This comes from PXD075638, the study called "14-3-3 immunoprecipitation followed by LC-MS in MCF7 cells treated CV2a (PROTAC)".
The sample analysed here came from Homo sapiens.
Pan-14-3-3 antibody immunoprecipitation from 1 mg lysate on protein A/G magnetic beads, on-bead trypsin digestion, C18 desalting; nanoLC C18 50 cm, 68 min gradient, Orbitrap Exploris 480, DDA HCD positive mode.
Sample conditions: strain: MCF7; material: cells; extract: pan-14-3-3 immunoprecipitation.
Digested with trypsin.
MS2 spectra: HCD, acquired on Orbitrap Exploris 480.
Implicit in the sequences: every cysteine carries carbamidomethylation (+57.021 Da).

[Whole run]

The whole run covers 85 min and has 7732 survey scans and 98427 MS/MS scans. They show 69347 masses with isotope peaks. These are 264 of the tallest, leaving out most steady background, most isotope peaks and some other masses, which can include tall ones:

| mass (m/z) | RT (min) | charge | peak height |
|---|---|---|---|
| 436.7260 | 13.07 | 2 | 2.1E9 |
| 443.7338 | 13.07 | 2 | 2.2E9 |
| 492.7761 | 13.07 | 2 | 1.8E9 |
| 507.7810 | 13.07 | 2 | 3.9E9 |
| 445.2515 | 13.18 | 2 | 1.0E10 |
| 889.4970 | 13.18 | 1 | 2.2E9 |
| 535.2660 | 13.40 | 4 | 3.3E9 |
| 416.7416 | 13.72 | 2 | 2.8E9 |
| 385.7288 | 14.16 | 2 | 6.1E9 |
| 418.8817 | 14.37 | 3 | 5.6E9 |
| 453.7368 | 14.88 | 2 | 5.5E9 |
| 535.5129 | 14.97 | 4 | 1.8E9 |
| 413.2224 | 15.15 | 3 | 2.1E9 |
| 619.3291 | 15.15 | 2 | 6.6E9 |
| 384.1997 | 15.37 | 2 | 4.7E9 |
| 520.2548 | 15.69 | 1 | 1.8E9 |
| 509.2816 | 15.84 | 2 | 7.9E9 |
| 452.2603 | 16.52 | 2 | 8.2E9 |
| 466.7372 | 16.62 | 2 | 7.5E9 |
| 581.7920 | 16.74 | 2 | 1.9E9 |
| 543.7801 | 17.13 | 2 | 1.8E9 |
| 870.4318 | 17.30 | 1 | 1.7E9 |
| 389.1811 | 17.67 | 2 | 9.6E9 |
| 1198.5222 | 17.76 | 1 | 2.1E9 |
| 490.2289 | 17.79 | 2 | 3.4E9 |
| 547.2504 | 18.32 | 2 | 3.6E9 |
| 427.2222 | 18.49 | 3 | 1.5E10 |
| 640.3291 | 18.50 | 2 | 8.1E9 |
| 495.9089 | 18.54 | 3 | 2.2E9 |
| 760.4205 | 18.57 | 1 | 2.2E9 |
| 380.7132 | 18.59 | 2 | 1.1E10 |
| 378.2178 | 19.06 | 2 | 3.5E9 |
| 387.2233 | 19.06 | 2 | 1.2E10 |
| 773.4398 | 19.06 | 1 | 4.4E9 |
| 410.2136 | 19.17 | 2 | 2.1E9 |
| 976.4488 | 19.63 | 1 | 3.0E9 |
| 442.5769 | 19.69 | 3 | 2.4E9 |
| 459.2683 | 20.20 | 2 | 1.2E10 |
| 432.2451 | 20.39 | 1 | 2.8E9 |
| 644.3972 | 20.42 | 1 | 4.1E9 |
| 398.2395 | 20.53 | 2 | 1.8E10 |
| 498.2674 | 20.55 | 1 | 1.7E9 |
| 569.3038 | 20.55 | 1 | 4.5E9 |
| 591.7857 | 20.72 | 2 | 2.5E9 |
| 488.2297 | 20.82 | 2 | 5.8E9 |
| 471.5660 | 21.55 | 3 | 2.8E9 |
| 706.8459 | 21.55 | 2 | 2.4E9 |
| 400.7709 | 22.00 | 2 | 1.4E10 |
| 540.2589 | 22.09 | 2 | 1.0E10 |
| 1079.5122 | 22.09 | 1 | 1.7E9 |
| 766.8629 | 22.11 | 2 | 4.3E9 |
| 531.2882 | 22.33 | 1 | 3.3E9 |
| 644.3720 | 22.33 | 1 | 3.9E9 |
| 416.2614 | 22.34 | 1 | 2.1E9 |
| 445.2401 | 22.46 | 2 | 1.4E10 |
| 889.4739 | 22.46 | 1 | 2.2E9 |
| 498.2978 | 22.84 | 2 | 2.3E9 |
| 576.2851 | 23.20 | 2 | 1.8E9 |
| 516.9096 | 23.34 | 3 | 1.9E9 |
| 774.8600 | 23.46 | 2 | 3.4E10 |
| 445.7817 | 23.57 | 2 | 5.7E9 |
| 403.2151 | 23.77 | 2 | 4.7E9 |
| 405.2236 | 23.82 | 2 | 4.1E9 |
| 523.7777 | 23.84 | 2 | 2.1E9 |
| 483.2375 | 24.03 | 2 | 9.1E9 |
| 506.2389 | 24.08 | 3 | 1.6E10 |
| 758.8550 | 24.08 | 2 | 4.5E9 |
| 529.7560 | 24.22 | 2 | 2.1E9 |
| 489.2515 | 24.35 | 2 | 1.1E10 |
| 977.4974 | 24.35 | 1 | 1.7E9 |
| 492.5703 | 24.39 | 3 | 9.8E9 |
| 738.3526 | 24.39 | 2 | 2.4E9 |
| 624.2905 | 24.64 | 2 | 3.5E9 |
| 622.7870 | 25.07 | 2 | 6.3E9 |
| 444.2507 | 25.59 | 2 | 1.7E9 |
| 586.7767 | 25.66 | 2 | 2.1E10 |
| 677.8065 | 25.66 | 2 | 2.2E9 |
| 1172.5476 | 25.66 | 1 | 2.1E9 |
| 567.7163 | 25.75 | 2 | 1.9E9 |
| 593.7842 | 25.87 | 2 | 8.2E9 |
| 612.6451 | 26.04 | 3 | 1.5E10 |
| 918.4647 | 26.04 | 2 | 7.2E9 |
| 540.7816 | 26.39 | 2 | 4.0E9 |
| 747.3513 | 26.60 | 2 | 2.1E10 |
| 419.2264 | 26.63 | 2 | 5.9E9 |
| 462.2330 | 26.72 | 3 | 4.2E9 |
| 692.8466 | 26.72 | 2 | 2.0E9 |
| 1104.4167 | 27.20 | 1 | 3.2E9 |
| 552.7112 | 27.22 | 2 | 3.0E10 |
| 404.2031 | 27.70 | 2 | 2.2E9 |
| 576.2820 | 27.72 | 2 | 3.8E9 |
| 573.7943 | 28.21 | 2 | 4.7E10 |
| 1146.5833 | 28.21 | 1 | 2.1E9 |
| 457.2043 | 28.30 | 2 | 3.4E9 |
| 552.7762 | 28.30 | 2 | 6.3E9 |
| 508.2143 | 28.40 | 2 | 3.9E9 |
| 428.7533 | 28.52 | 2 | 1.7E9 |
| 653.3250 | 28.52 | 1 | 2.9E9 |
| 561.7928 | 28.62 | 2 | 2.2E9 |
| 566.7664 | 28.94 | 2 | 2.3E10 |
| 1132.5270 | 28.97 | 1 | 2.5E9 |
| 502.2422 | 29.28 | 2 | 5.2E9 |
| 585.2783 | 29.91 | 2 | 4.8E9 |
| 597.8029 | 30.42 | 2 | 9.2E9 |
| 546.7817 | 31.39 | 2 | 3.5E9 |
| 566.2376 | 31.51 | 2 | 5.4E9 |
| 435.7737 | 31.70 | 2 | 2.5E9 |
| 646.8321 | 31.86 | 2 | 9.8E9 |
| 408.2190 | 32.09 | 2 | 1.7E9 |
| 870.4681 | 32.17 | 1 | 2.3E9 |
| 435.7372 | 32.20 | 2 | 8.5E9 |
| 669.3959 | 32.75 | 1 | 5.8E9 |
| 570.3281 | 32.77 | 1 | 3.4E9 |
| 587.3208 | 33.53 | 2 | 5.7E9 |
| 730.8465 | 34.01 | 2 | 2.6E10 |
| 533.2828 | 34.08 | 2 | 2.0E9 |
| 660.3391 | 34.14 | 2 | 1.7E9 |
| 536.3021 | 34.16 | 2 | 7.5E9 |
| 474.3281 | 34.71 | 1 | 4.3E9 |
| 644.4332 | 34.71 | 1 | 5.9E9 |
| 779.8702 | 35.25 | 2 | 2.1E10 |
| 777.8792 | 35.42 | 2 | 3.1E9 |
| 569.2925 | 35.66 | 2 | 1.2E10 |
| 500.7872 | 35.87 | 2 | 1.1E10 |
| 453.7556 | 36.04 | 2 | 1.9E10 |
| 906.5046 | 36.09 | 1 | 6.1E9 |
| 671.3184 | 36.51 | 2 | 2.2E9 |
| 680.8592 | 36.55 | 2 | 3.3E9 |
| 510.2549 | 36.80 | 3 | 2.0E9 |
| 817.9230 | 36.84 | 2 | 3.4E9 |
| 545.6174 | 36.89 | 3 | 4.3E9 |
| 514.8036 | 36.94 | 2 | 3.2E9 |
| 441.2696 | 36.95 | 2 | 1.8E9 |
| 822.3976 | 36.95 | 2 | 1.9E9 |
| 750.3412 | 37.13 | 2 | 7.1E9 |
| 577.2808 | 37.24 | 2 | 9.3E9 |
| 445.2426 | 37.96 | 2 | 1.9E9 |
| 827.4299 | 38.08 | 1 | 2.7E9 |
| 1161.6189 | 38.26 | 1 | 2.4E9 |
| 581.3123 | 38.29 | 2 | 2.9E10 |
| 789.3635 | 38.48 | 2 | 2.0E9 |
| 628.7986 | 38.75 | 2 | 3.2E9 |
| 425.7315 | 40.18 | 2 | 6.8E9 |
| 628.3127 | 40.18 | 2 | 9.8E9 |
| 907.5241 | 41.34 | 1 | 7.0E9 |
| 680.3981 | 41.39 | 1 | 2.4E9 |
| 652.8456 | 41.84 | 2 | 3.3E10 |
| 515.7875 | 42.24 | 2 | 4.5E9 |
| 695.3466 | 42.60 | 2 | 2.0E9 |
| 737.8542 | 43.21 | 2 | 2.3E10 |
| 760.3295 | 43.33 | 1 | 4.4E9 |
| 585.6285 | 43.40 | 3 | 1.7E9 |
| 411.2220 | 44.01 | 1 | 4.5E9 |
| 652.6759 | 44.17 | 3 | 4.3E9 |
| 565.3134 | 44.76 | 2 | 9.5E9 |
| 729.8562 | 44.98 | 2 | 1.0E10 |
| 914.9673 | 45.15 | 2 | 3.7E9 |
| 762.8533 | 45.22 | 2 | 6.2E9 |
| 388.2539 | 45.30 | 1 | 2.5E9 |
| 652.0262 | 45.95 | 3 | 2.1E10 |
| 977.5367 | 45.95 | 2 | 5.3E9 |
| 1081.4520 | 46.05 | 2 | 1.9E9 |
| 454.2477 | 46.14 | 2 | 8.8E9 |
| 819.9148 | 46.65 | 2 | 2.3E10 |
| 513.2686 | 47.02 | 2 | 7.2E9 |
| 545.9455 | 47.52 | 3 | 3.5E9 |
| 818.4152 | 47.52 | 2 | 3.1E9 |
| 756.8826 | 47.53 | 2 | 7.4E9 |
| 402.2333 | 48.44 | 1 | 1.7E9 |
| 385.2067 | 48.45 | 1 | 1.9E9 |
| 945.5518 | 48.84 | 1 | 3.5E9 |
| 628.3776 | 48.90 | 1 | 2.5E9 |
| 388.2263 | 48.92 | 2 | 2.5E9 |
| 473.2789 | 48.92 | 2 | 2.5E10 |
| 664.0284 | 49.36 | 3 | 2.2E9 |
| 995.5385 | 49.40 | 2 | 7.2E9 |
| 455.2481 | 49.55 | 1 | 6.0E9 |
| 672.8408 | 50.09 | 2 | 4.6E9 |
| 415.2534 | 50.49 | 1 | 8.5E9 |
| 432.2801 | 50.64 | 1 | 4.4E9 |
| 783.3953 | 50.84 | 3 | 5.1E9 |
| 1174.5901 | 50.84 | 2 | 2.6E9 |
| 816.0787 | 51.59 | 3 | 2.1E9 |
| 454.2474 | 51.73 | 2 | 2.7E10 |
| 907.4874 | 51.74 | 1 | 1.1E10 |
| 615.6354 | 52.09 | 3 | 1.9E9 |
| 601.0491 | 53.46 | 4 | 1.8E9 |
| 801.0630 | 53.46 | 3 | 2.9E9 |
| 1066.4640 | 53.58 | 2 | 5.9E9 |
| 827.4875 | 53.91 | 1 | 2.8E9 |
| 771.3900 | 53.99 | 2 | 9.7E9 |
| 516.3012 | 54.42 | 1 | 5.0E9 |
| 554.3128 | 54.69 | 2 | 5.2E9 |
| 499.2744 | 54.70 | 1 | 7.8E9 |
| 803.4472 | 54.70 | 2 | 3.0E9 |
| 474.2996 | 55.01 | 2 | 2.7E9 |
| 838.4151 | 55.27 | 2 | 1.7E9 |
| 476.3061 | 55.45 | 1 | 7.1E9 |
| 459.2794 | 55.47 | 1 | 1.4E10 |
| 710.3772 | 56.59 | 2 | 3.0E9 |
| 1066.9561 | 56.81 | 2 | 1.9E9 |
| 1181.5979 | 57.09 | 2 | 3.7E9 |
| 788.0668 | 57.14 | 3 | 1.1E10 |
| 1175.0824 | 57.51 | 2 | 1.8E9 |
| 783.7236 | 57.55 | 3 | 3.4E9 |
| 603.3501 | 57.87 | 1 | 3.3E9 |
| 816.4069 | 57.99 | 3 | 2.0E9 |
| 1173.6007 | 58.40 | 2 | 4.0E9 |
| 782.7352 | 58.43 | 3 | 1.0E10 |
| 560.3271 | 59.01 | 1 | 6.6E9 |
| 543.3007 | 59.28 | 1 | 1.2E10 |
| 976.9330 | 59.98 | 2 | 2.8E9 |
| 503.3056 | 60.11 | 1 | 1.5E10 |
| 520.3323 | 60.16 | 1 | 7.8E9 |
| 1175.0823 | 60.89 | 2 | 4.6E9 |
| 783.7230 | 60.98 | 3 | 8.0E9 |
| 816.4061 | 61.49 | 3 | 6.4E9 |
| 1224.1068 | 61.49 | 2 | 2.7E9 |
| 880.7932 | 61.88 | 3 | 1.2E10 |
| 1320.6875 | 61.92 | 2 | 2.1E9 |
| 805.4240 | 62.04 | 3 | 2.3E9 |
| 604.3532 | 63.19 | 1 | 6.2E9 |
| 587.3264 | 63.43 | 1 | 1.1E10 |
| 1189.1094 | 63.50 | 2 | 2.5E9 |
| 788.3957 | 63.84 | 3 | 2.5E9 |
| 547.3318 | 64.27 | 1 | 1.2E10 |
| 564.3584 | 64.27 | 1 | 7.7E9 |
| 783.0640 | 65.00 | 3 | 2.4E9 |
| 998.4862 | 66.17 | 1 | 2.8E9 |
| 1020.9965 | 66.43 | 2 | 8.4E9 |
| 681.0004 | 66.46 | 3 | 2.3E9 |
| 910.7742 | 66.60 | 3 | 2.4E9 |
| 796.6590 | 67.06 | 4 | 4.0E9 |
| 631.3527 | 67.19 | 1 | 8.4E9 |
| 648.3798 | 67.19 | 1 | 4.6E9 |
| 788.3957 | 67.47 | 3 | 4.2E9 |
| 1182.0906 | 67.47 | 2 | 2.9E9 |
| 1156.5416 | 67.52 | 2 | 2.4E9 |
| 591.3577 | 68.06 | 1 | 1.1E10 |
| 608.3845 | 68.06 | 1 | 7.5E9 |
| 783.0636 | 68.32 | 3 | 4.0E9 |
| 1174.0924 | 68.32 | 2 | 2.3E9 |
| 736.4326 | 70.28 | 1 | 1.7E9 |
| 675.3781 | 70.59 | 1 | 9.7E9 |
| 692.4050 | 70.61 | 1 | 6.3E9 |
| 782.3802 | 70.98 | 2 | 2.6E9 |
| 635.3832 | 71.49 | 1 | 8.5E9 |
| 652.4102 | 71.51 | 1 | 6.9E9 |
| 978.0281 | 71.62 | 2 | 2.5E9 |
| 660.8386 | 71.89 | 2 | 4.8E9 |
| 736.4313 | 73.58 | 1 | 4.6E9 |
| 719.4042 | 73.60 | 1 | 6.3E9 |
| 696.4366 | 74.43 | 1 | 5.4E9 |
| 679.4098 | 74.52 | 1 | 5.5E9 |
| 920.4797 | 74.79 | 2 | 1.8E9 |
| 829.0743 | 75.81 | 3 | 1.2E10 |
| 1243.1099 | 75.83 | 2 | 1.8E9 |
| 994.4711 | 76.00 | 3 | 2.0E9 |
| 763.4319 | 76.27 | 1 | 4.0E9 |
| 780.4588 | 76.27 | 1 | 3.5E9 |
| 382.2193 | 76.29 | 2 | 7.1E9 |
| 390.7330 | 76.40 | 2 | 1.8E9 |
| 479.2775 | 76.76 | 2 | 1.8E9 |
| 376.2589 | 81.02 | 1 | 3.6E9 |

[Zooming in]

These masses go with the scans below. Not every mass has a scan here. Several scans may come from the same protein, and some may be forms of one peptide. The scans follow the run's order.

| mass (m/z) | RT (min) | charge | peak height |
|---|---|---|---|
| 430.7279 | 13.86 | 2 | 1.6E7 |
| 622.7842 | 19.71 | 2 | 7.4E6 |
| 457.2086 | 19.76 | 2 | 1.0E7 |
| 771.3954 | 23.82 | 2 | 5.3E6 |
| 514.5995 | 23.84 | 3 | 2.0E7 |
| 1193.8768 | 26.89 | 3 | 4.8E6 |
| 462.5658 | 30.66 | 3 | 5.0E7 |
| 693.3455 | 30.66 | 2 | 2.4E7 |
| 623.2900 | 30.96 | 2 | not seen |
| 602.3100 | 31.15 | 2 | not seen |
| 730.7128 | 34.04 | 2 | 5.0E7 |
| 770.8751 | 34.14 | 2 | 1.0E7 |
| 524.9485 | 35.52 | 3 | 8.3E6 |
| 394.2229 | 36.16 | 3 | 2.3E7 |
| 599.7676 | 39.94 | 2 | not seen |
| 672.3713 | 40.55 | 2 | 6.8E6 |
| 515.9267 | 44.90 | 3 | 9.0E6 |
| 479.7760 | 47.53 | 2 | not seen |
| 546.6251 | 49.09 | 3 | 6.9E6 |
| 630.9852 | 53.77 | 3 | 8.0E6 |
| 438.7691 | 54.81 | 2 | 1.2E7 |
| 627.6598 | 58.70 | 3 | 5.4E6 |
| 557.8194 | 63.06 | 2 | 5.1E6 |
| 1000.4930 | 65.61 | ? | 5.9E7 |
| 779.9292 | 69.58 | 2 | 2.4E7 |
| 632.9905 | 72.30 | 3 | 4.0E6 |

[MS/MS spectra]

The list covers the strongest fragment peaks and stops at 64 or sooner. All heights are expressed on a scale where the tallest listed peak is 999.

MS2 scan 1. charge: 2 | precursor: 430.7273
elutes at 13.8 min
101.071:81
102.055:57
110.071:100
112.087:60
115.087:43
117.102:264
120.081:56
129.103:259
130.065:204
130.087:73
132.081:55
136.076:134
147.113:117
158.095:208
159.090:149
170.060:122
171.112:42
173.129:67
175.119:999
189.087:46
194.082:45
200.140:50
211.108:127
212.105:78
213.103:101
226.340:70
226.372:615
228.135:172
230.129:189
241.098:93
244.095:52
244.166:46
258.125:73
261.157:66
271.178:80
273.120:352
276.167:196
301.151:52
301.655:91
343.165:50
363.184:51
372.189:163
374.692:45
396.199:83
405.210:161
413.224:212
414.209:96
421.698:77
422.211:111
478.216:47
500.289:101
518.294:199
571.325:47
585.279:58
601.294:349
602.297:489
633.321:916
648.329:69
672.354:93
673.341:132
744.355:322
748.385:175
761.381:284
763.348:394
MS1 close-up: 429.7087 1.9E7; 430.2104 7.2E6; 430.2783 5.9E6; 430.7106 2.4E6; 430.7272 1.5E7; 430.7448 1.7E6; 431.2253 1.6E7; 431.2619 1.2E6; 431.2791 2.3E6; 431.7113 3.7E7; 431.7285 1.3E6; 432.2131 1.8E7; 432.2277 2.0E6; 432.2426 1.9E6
Call: VQDLETR (confident, 99%)
Source protein: Homer protein homolog 3 (HOMER3, Q9NSC5)
Matched peaks:
* 101.071 = immonium Q
* 102.055 = immonium E
* 112.087 = immonium R-NH3
* 158.095 = y1-NH3
* 175.119 = y1
* 200.140 = a2
* 211.108 = b2-NH3
* 228.135 = b2
* 276.167 = y2
* 343.165 = b3
* 372.189 = y6-H2O²⁺
* 405.210 = y3
* 422.211 = precursor-NH3²⁺
* 518.294 = y4
* 633.321 = y5
* 744.355 = y6-NH3
* 761.381 = y6

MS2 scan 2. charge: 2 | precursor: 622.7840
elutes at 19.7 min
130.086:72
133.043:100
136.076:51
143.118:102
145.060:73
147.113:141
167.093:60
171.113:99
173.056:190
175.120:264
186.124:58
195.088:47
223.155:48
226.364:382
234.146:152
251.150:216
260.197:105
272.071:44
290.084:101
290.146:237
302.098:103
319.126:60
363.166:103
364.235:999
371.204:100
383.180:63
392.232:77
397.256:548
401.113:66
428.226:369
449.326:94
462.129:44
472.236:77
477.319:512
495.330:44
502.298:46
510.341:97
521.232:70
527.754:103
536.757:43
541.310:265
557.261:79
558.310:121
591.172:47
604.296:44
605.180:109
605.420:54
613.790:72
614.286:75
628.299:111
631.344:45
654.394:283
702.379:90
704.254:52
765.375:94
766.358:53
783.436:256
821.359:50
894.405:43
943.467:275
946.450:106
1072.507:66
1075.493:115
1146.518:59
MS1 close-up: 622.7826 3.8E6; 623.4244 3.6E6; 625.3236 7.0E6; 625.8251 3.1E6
Call: GDECELLGHSK (confident, 99%)
Source protein: Elongation factor Tu, mitochondrial (TUFM, P49411)
Matched peaks:
* 130.086 = y1-NH3
* 133.043 = immonium C(cam)
* 145.060 = a2
* 147.113 = y1
* 173.056 = b2
* 234.146 = y2
* 302.098 = b3
* 371.204 = y3
* 428.226 = y4
* 462.129 = b4
* 472.236 = y8²⁺
* 527.754 = y9-H2O²⁺
* 536.757 = y9²⁺
* 541.310 = y5
* 591.172 = b5
* 654.394 = y6
* 704.254 = b6
* 783.436 = y7
* 943.467 = y8
* 1072.507 = y9

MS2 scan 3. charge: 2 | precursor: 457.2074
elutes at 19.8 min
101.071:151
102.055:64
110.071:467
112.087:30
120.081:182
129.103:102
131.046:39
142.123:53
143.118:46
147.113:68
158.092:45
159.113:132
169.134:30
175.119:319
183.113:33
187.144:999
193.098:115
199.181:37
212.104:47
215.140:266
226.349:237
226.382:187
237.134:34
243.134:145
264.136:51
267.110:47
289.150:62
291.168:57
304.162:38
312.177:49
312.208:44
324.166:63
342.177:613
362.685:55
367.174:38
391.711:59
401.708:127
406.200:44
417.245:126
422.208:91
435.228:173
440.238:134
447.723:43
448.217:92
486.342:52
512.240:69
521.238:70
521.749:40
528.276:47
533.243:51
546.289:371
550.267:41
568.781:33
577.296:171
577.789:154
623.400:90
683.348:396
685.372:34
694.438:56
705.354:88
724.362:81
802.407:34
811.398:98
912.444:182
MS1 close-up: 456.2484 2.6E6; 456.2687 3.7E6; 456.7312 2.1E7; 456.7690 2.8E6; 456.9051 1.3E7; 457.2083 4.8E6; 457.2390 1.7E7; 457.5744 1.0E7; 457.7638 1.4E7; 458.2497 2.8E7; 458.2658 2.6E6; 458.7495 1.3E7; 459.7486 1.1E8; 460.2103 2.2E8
Call: ESFQMGSK (fairly confident, 90%)
Source protein: Ubiquitin carboxyl-terminal hydrolase 43 (USP43, Q70EL4)
Matched peaks:
* 101.071 = immonium Q
* 102.055 = a1
* 120.081 = immonium F
* 129.103 = y1-H2O
* 147.113 = y1
* 291.168 = y3
* 422.208 = y4
* 533.243 = y5-NH3
* 550.267 = y5
Probable co-eluting peptide: TILETSFHQHR, charge 3, m/z 456.91; its peaks: y1 175.119, b2 215.140, y2 312.177, y3 440.238, y4 577.296, y5 724.362, y6 811.398, y7 912.444

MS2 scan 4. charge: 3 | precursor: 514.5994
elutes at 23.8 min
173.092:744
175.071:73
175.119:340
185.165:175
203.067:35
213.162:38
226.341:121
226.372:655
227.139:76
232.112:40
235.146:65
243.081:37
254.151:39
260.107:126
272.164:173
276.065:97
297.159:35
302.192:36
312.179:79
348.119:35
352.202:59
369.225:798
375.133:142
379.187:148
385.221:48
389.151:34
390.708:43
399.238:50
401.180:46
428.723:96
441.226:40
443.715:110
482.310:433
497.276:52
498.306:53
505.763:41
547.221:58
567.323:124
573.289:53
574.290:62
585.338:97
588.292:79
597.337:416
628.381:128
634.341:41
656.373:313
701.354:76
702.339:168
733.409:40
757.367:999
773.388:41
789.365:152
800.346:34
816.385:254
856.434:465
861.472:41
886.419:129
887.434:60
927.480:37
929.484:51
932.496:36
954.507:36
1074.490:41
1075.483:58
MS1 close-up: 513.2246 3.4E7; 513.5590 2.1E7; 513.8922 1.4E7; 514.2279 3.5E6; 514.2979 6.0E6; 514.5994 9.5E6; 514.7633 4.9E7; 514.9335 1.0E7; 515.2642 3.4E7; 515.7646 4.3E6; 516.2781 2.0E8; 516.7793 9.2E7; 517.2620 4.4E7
Call: RVEISAPSNFEHR (confident, 99%)
Source protein: Serine/threonine-protein kinase PAK 4 (PAK4, O96013)
Matched peaks:
* 175.119 = y1
* 312.179 = y2
* 385.221 = b3
* 441.226 = y3
* 443.715 = y7²⁺
* 498.306 = b4
* 567.323 = b5-H2O
* 585.338 = b5
* 588.292 = y4
* 628.381 = a6
* 656.373 = b6
* 702.339 = y5
* 789.365 = y6
* 886.419 = y7
* 954.507 = b9
Probable co-eluting peptide: TAVCDIPPR, charge 2, m/z 514.76; its peaks: b2 173.092, b3 272.164, y3 369.225, y4 482.310, b5 547.221, y5 597.337, y6 757.367, y7 856.434, y8 927.480

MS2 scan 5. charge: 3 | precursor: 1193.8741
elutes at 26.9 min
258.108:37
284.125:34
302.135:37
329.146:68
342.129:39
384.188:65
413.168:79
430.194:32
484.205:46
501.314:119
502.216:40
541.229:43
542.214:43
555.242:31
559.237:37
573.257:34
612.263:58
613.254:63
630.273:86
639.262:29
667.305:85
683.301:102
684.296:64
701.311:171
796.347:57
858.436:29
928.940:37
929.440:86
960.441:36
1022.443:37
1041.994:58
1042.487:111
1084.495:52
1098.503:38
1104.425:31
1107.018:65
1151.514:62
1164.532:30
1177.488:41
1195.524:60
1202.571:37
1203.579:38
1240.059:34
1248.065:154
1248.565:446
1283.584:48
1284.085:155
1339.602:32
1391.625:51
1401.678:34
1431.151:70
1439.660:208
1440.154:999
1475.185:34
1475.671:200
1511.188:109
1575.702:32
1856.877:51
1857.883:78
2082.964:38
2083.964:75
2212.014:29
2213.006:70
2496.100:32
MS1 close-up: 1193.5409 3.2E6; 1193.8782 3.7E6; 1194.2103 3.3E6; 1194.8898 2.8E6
Call: not identified

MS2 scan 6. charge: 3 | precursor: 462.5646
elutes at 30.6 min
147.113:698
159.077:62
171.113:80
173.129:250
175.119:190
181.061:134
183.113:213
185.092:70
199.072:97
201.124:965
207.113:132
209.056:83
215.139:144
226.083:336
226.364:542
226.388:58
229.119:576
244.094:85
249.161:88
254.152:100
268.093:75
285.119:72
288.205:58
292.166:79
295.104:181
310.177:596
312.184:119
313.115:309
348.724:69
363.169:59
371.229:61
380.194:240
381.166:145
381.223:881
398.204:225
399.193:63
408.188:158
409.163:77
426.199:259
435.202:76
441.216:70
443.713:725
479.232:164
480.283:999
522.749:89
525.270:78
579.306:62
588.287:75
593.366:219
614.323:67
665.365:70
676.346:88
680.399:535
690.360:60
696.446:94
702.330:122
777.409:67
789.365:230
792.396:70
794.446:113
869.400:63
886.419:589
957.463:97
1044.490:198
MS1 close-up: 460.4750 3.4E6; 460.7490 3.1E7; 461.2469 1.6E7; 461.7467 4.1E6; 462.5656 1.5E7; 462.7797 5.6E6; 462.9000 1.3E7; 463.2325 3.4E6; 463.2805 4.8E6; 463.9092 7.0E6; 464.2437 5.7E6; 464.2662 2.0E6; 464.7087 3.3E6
Relative to scan 4, this peptide measures about 156.10 Da lighter. Recurring here: that scan's y1, y3, y4, y5, y6, y7 and y7²⁺. Shifted by that mass: that scan's b3 to 229.119 (b2 here).
Call: VEISAPSNFEHR (confident, 99%)
Source protein: Serine/threonine-protein kinase PAK 4 (PAK4, O96013)
Matched peaks:
* 175.119 = y1
* 201.124 = a2
* 229.119 = b2
* 435.202 = y7-NH3²⁺
* 441.216 = y3
* 443.713 = y7²⁺
* 479.232 = y8²⁺
* 522.749 = y9²⁺
* 588.287 = y4
* 702.330 = y5
* 789.365 = y6
* 869.400 = y7-NH3
* 886.419 = y7
* 957.463 = y8
* 1044.490 = y9

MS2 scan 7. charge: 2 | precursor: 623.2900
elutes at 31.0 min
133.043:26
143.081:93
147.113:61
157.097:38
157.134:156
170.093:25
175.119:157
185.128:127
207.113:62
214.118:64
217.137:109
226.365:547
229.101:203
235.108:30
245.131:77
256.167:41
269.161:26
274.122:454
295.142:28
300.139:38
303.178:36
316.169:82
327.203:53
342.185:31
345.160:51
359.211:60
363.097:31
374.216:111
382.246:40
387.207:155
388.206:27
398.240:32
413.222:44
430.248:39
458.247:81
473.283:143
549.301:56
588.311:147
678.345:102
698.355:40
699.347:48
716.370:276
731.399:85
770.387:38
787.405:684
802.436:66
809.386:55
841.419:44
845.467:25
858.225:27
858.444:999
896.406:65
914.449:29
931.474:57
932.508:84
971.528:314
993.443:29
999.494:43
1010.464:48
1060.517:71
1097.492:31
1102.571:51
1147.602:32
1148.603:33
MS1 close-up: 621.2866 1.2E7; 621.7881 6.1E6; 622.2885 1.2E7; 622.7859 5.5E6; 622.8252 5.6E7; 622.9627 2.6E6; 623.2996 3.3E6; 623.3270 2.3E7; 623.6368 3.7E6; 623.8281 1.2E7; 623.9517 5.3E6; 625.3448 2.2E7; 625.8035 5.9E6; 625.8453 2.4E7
Call: FSNSMESLSSR isolated at M+1 (fairly confident, 90%)
Source protein: Inactive tyrosine-protein kinase PEAK1 (PEAK1, Q9H792)
Matched peaks:
* 175.119 = y1
* 207.113 = a2
* 235.108 = b2
* 549.301 = y5
* 678.345 = y6
* 809.386 = y7
* 896.406 = y8
* 993.443 = y9-NH3
* 1010.464 = y9
* 1097.492 = y10

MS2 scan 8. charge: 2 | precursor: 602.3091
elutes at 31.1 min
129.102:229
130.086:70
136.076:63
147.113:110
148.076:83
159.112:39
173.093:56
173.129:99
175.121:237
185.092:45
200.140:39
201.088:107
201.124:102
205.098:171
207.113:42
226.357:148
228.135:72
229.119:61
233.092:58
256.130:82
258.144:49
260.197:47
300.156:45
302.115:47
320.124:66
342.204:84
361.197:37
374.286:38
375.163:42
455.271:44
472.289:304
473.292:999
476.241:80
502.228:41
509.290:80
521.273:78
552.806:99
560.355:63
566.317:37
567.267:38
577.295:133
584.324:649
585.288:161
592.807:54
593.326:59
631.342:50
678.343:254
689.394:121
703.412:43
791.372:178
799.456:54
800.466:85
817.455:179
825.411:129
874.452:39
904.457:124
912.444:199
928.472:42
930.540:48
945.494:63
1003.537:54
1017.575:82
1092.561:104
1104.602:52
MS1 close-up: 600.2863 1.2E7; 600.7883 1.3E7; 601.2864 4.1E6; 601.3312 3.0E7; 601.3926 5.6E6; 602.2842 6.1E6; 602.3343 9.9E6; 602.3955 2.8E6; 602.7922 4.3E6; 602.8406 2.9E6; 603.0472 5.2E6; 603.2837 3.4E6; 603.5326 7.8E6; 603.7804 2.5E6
Call: EAVICLQNEK (fairly confident, 90%)
Source protein: RB1-inducible coiled-coil protein 1 (RB1CC1, Q8TDY2)
Matched peaks:
* 129.102 = y1-H2O
* 130.086 = y1-NH3
* 147.113 = y1
* 173.093 = a2
* 201.088 = b2
* 258.144 = y2-H2O
* 300.156 = b3
* 631.342 = y5
* 791.372 = y6
* 904.457 = y7

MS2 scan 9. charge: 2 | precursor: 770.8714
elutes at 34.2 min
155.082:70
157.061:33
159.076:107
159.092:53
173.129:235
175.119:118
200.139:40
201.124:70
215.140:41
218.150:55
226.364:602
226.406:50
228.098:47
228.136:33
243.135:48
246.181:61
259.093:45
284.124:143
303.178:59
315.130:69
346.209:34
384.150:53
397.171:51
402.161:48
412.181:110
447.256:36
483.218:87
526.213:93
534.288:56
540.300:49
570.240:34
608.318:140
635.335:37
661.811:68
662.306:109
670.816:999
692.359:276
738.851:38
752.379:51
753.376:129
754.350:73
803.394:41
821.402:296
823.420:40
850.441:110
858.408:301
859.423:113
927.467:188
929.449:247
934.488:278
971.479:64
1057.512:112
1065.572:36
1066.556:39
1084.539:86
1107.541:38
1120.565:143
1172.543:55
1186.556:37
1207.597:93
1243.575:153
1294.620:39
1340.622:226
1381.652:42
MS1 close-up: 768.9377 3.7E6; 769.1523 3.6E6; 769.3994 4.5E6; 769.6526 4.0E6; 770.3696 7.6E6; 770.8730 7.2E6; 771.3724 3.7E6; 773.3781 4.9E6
Call: TVPGEQASYGTFQR (confident, 99%)
Source protein: Ubiquitin carboxyl-terminal hydrolase 43 (USP43, Q70EL4)
Matched peaks:
* 155.082 = internal PG
* 173.129 = a2
* 175.119 = y1
* 201.124 = b2
* 284.124 = internal PGE
* 303.178 = y2
* 315.130 = internal GEQ
* 412.181 = internal PGEQ
* 483.218 = internal PGEQA
* 608.318 = y5
* 661.811 = y12-H2O²⁺
* 662.306 = y12-NH3²⁺
* 670.816 = y12²⁺
* 753.376 = y6-H2O
* 754.350 = y6-NH3
* 858.408 = y7
* 929.449 = y8
* 1057.512 = y9
* 1186.556 = y10
* 1243.575 = y11
* 1340.622 = y12
Probable co-eluting peptide: SASSSWLEGTSTQAK, charge 2, m/z 770.37; its peaks: b2 159.076, y2 218.150, y3 346.209, y4 447.256, y5 534.288, y6 635.335, y7 692.359, y8 821.402, y9 934.488, y10 1120.565, y11 1207.597, y13 1381.652

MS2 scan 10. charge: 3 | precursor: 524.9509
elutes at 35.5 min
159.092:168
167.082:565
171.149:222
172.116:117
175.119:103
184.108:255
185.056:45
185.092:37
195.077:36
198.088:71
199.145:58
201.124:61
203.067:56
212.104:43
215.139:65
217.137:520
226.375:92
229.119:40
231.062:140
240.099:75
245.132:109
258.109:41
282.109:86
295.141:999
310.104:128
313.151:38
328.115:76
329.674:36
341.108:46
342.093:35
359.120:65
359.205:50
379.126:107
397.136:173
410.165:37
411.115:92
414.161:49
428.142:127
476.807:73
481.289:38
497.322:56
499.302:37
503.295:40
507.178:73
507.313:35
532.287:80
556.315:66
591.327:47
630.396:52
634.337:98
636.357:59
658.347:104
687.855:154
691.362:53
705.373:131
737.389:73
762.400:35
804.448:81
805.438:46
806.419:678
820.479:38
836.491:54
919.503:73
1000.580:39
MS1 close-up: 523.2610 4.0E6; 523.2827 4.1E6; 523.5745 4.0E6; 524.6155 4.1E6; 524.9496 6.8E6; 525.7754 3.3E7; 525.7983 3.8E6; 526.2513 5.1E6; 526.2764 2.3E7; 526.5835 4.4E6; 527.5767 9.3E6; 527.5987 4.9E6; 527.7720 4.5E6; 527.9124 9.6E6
Call: VVAQDSHFSIQTIK (tentative, 60%)
Source protein: RB1-inducible coiled-coil protein 1 (RB1CC1, Q8TDY2), if the peptide is right
Matched peaks:
* 171.149 = a2
* 199.145 = b2
* 687.855 = y12²⁺
* 737.389 = y13²⁺
* 836.491 = y7
Probable co-eluting peptide: MITAMNTIR, charge 2, m/z 525.78; its peaks: y1 175.119, b2 245.132, y4 503.295, y5 634.337, y6 705.373, y7 806.419, y8 919.503

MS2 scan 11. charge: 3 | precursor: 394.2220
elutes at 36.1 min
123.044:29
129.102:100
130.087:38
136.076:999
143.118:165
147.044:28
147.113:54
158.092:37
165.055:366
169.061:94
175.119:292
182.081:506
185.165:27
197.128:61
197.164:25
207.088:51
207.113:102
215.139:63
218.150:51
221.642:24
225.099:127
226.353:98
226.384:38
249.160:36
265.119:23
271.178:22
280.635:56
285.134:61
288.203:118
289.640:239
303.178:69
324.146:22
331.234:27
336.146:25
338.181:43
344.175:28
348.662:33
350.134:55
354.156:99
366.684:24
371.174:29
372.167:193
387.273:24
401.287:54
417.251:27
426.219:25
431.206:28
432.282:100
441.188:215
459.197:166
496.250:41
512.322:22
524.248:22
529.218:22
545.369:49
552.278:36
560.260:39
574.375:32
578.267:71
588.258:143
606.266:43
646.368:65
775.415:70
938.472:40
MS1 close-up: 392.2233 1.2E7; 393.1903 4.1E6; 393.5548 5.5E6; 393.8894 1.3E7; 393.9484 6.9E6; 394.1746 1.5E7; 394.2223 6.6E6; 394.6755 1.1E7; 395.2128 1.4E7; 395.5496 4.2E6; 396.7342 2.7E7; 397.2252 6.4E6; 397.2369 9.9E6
Call: SHLVDPEILR isolated at M+2 (fairly confident, 85%)
Source protein: Inactive tyrosine-protein kinase PEAK1 (PEAK1, Q9H792)
Matched peaks:
* 158.092 = y1-NH3
* 175.119 = y1
* 207.088 = b2-H2O
* 225.099 = b2
* 271.178 = y2-NH3
* 288.203 = y2
* 338.181 = b3
* 401.287 = y3
* 512.322 = y4-H2O
* 552.278 = b5

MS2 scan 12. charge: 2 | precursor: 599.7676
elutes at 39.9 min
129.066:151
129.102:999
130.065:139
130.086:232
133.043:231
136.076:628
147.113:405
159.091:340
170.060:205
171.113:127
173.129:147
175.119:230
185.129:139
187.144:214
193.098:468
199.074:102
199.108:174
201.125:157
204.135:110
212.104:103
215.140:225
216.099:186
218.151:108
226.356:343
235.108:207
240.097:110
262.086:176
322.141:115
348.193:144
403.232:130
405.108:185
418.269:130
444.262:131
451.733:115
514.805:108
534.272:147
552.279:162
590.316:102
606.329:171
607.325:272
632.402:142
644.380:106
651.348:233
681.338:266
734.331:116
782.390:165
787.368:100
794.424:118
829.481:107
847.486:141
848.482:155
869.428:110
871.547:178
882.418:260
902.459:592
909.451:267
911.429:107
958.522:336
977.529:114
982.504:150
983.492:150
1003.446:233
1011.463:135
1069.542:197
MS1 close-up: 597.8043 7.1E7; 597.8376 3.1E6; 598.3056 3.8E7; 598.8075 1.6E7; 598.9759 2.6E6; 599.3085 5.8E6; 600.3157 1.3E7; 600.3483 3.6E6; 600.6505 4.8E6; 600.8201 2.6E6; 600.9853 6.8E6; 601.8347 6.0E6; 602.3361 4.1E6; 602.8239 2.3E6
Call: CEDLFMAGQK (confident, 99%)
Source protein: Inactive tyrosine-protein kinase PEAK1 (PEAK1, Q9H792)
Matched peaks:
* 129.102 = y1-H2O
* 130.086 = y1-NH3
* 133.043 = a1
* 147.113 = y1
* 262.086 = a2
* 403.232 = y4
* 405.108 = b3
* 534.272 = y5
* 681.338 = y6
* 794.424 = y7
* 909.451 = y8
Probable co-eluting peptide: TAIHEVMEQQTISIAK, charge 3, m/z 600.32; its peaks: y2 218.151, y4 418.269, b5 552.279, y6 632.402, b6 651.348, b7 782.390, b8 911.429

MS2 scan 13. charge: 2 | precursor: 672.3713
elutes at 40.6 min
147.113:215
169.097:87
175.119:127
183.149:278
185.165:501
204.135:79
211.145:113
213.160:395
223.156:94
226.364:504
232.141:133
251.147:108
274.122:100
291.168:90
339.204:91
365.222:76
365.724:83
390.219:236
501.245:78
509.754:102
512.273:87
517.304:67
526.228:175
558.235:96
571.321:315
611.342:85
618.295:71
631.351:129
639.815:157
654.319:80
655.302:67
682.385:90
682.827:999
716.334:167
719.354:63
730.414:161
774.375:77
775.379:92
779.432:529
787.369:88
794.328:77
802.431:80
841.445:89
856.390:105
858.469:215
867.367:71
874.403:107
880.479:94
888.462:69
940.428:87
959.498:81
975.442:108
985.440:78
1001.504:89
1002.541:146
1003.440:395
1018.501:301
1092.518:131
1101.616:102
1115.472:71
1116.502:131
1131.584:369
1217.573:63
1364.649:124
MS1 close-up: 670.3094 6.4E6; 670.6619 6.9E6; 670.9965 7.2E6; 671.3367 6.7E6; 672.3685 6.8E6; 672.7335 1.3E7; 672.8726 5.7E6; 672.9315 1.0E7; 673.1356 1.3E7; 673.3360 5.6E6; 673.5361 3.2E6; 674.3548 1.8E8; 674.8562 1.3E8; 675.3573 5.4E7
Call: LVLCQVNEIQK (confident, 99%)
Source protein: Keratin, type I cytoskeletal 23 (KRT23, Q9C075) (or a close relative), a common contaminant
Matched peaks:
* 147.113 = y1
* 185.165 = a2
* 213.160 = b2
* 501.245 = y8-NH3²⁺
* 509.754 = y8²⁺
* 517.304 = y4
* 730.414 = y6
* 841.445 = y7-NH3
* 858.469 = y7
* 1018.501 = y8
* 1131.584 = y9

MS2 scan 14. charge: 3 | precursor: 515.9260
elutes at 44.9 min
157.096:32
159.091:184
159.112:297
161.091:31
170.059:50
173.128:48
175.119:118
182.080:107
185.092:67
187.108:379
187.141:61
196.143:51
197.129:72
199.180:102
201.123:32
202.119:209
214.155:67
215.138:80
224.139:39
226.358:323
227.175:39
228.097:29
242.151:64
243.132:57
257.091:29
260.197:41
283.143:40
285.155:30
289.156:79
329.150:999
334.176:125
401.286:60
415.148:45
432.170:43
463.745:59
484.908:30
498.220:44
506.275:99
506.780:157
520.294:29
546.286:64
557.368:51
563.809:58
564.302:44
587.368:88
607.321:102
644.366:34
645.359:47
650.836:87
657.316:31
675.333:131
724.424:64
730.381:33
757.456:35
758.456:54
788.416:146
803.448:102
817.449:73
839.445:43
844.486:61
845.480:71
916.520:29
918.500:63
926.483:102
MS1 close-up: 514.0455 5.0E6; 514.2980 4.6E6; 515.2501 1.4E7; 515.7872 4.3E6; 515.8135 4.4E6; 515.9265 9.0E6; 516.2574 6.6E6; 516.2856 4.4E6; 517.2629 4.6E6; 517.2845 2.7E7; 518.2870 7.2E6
Call: GSTSSSLSDHWLLR (confident, 99%)
Source protein: Ubiquitin carboxyl-terminal hydrolase 43 (USP43, Q70EL4)
Matched peaks:
* 159.091 = immonium W
* 175.119 = y1
* 228.097 = b3-H2O
* 401.286 = y3
* 463.745 = y7²⁺
* 520.294 = y8²⁺
* 563.809 = y9²⁺
* 587.368 = y4
* 607.321 = y10²⁺
* 650.836 = y11²⁺
* 724.424 = y5
* 839.445 = y6
* 926.483 = y7

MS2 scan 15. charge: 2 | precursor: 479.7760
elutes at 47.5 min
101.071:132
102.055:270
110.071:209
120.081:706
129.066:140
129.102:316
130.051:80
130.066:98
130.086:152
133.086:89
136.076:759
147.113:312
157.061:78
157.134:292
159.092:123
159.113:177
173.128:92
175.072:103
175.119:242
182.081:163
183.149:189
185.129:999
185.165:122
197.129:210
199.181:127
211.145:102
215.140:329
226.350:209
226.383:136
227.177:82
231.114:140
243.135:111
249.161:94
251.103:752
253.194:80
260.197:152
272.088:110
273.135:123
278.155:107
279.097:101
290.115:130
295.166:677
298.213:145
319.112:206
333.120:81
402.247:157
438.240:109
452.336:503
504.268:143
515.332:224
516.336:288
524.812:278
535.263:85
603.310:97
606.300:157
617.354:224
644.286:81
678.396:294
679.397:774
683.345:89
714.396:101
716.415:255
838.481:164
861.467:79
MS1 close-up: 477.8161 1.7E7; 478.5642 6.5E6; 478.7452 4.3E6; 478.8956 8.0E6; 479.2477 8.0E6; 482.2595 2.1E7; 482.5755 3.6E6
Call: EIVLEDLK (fairly confident, 90%)
Source protein: RB1-inducible coiled-coil protein 1 (RB1CC1, Q8TDY2)
Matched peaks:
* 102.055 = a1
* 129.102 = y1-H2O
* 130.086 = y1-NH3
* 147.113 = y1
* 215.140 = a2
* 243.135 = b2
* 260.197 = y2
* 504.268 = y4
* 617.354 = y5
* 716.415 = y6

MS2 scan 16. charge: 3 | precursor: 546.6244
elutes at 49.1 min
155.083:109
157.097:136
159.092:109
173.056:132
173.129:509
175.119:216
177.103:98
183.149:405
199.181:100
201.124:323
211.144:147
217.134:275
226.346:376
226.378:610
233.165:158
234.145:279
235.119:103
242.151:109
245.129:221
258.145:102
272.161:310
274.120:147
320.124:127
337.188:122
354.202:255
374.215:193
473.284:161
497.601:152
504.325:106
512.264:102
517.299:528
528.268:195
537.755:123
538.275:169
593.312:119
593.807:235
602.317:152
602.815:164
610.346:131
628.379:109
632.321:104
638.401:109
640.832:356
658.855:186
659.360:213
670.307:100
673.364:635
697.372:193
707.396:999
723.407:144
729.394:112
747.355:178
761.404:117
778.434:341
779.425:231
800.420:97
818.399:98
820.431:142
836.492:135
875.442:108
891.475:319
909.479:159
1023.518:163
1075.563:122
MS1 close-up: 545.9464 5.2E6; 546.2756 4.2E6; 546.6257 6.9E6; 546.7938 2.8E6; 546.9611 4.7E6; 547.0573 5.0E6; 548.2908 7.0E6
Call: FPLSGLNMAPHVAQR (confident, 99%)
Source protein: Ubiquitin carboxyl-terminal hydrolase 43 (USP43, Q70EL4)
Matched peaks:
* 175.119 = y1
* 217.134 = a2
* 245.129 = b2
* 258.145 = internal LSG
* 354.202 = y6²⁺
* 374.215 = y3
* 473.284 = y4
* 497.601 = y14³⁺
* 512.264 = y9²⁺
* 593.312 = y5-NH3
* 610.346 = y5
* 632.321 = y12-NH3²⁺
* 640.832 = y12²⁺
* 697.372 = y13²⁺
* 707.396 = y6
* 729.394 = b7
* 761.404 = y7-NH3
* 778.434 = y7
* 909.479 = y8
* 1023.518 = y9

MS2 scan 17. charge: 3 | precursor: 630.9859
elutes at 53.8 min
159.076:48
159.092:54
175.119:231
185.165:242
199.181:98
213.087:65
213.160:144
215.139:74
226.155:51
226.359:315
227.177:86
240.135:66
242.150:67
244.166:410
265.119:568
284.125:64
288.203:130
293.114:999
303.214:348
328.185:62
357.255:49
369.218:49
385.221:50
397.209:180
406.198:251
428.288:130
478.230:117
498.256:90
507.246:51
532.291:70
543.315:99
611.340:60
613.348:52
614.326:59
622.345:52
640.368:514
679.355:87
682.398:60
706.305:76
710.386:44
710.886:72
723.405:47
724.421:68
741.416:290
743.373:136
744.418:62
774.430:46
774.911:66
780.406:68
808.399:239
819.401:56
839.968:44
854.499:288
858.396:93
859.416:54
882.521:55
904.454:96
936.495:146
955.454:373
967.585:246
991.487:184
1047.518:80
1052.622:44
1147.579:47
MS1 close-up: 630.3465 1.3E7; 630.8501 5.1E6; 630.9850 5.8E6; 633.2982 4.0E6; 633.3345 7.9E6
Call: RLDFFEKPDYEYLR (confident, 99%)
Source protein: Casein kinase I isoform gamma-1 (CSNK1G1, Q9HCP0)
Matched peaks:
* 175.119 = y1
* 288.203 = y2
* 385.221 = b3
* 478.230 = y7²⁺
* 532.291 = b4
* 679.355 = b5
* 743.373 = y5
* 780.406 = a6
* 808.399 = b6
* 858.396 = y6
* 859.416 = y13-NH3²⁺
* 936.495 = b7
* 955.454 = y7

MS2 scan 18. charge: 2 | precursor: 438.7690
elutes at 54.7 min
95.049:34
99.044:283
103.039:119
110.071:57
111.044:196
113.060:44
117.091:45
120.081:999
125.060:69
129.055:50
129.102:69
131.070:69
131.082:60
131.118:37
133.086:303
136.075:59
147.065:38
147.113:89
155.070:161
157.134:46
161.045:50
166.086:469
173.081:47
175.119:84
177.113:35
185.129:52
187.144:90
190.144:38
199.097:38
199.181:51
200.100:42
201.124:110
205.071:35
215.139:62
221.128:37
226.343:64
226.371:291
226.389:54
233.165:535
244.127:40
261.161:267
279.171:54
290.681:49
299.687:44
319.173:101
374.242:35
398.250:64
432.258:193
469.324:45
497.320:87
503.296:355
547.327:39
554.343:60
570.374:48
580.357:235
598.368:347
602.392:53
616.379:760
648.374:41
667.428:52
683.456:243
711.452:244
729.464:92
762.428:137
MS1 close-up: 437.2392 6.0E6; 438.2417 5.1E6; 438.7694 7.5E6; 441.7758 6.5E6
Call: FLLALGSR (confident, 99%)
Source protein: Ubiquitin carboxyl-terminal hydrolase 43 (USP43, Q70EL4)
Matched peaks:
* 120.081 = immonium F
* 157.134 = internal LA-CO
* 175.119 = y1
* 185.129 = internal LA
* 233.165 = a2
* 261.161 = b2
* 299.687 = y6-H2O²⁺
* 319.173 = y3
* 374.242 = b3
* 432.258 = y4
* 503.296 = y5
* 598.368 = y6-H2O
* 616.379 = y6
* 711.452 = y7-H2O
* 729.464 = y7

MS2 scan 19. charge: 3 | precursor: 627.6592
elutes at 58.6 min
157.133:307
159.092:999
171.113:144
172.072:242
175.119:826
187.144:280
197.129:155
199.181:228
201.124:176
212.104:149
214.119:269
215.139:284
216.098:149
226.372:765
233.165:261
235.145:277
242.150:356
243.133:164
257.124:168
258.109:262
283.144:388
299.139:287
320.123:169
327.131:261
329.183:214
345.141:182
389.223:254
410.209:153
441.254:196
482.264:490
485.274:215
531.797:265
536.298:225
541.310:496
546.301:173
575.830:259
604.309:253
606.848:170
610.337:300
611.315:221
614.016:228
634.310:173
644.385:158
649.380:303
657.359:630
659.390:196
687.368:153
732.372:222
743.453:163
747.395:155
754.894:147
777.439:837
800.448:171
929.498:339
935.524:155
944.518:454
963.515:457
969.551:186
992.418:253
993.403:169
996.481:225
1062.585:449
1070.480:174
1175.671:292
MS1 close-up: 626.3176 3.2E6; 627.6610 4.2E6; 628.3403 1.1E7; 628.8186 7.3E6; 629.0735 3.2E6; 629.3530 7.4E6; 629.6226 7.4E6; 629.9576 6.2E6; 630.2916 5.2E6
Call: RHEILQWVLQTDSQQ (fairly confident, 90%)
Source protein: Leucine-rich repeat-containing protein 59 (LRRC59, Q96AG4)
Matched peaks:
* 159.092 = immonium W
* 257.124 = y2-H2O
* 258.109 = y2-NH3
* 345.141 = y3-NH3
* 389.223 = b6²⁺
* 482.264 = b7²⁺
* 531.797 = b8²⁺
* 536.298 = b4
* 649.380 = b5
* 777.439 = b6
* 935.524 = a7
* 963.515 = b7
* 1062.585 = b8
* 1175.671 = b9

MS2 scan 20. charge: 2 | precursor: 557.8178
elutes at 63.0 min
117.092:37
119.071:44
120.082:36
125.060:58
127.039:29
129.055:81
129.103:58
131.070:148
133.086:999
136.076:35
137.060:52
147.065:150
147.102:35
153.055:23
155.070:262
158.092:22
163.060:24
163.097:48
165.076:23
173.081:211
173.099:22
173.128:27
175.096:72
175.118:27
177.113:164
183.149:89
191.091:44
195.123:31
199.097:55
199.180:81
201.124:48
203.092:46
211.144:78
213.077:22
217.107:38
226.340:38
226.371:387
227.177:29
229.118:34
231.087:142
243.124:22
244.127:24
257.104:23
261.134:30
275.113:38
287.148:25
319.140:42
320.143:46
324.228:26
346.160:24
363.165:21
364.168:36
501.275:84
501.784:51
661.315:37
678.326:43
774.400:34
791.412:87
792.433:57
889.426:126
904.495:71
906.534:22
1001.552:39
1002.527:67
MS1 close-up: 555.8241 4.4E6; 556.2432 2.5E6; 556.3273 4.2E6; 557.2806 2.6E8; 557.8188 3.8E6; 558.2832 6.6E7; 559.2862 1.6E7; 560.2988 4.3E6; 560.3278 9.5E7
Call: IPLLECLTR (fairly confident, 90%)
Source protein: RB1-inducible coiled-coil protein 1 (RB1CC1, Q8TDY2)
Matched peaks:
* 158.092 = y1-NH3
* 175.118 = y1
* 183.149 = a2
* 211.144 = b2
* 324.228 = b3
* 501.275 = y8²⁺
* 678.326 = y5
* 791.412 = y6
* 904.495 = y7
* 1001.552 = y8

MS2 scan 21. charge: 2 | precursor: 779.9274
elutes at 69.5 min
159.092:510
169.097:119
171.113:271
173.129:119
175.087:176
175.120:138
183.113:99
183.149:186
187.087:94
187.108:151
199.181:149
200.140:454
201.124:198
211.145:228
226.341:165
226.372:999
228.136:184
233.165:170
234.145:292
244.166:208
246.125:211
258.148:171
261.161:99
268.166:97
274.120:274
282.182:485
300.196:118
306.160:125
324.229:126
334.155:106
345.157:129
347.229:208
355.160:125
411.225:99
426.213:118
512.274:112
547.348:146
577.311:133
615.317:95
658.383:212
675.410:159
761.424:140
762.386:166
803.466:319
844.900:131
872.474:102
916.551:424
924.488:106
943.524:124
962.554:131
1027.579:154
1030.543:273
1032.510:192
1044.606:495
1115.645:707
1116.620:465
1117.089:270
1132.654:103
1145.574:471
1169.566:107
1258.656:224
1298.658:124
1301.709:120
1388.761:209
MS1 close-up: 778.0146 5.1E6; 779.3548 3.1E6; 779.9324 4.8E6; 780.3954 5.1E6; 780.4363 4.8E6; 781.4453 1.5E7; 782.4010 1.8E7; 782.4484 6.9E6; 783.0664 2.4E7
Call: AVSWAQLQQSILSK (fairly confident, 90%)
Source protein: Ubiquitin carboxyl-terminal hydrolase 43 (USP43, Q70EL4)
Matched peaks:
* 159.092 = immonium W
* 171.113 = b2
* 234.145 = y2
* 258.148 = b3
* 345.157 = internal SWA
* 347.229 = y3
* 426.213 = b4-H2O
* 547.348 = y5
* 658.383 = y6-NH3
* 675.410 = y6
* 803.466 = y7
* 916.551 = y8
* 1027.579 = y9-NH3
* 1044.606 = y9
* 1115.645 = y10
* 1301.709 = y11
* 1388.761 = y12
Probable co-eluting peptide: VSLLDGTDVSVDLPK, charge 2, m/z 779.42; its peaks: b2 187.108, y2 244.166, y8 872.474, y10 1030.543, y11 1145.574, y12 1258.656

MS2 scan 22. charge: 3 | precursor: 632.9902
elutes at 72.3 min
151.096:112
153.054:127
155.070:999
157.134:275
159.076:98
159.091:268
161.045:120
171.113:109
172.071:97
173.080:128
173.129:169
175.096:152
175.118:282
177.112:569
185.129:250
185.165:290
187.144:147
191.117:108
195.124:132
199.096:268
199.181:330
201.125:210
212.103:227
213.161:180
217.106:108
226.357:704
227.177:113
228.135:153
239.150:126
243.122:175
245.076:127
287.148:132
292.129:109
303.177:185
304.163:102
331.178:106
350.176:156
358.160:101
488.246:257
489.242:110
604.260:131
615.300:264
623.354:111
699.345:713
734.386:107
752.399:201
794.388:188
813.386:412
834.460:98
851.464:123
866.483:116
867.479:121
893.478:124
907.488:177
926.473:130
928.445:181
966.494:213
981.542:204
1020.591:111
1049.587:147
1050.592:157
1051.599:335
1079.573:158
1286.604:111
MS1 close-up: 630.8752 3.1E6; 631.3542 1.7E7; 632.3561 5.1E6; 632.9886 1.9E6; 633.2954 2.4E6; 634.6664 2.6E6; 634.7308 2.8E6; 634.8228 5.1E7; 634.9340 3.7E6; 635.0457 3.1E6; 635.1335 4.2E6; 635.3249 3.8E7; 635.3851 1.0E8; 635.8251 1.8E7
Call: GLQQLASCLLNPNPSER (confident, 99%)
Source protein: Inactive tyrosine-protein kinase PEAK1 (PEAK1, Q9H792)
Matched peaks:
* 171.113 = b2
* 175.118 = y1
* 304.163 = y2
* 350.176 = y6²⁺
* 488.246 = y4
* 699.345 = y6
* 813.386 = y7
* 926.473 = y8
* 1286.604 = y11

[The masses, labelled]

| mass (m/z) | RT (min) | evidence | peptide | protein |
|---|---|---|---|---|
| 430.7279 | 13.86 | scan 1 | VQDLETR | HOMER3 |
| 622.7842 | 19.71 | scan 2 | GDECELLGHSK | TUFM |
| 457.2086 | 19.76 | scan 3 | ESFQMGSK | USP43 |
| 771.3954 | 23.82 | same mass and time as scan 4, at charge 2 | RVEISAPSNFEHR | PAK4 |
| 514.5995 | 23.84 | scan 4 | RVEISAPSNFEHR | PAK4 |
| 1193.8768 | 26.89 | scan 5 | not assigned | - |
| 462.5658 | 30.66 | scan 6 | VEISAPSNFEHR | PAK4 |
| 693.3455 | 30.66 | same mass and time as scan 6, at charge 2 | VEISAPSNFEHR | PAK4 |
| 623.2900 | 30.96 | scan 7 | FSNSMESLSSR isolated at M+1 | PEAK1 |
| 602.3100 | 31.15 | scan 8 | EAVICLQNEK | RB1CC1 |
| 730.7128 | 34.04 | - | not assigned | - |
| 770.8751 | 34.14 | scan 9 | TVPGEQASYGTFQR | USP43 |
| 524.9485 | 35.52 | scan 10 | VVAQDSHFSIQTIK (uncertain) | RB1CC1, if the peptide is right |
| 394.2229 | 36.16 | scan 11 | SHLVDPEILR isolated at M+2 | PEAK1 |
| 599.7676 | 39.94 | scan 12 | CEDLFMAGQK | PEAK1 |
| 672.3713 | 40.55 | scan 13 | LVLCQVNEIQK | KRT23 (or a close relative), a contaminant |
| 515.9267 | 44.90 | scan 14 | GSTSSSLSDHWLLR | USP43 |
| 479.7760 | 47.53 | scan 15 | EIVLEDLK | RB1CC1 |
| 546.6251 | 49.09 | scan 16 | FPLSGLNMAPHVAQR | USP43 |
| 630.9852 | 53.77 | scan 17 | RLDFFEKPDYEYLR | CSNK1G1 |
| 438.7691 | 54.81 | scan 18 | FLLALGSR | USP43 |
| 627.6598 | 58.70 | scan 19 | RHEILQWVLQTDSQQ | LRRC59 |
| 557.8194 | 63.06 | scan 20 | IPLLECLTR | RB1CC1 |
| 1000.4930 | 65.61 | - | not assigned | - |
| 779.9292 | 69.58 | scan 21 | AVSWAQLQQSILSK | USP43 |
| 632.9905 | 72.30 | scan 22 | GLQQLASCLLNPNPSER | PEAK1 |

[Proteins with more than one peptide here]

- Scans 3, 9, 14, 16, 18 and 21: 6 peptides of Ubiquitin carboxyl-terminal hydrolase 43 (USP43, Q70EL4). These scans cover residues 31-38, 426-439, 608-622, 724-737, 957-964 and 1091-1104 of its 1123 residues.
- Scans 4 and 6: 2 peptides of Serine/threonine-protein kinase PAK 4 (PAK4, O96013). These scans cover residues 8-20 of its 591 residues.
- Scans 7, 11, 12 and 22: 4 peptides of Inactive tyrosine-protein kinase PEAK1 (PEAK1, Q9H792). These scans cover residues 1247-1257, 1305-1314, 1563-1572 and 1637-1653 of its 1746 residues.
- Scans 8, 15 and 20: 3 peptides of RB1-inducible coiled-coil protein 1 (RB1CC1, Q8TDY2). These scans cover residues 202-210, 921-930 and 956-963 of its 1594 residues. Scan 10 may belong here too.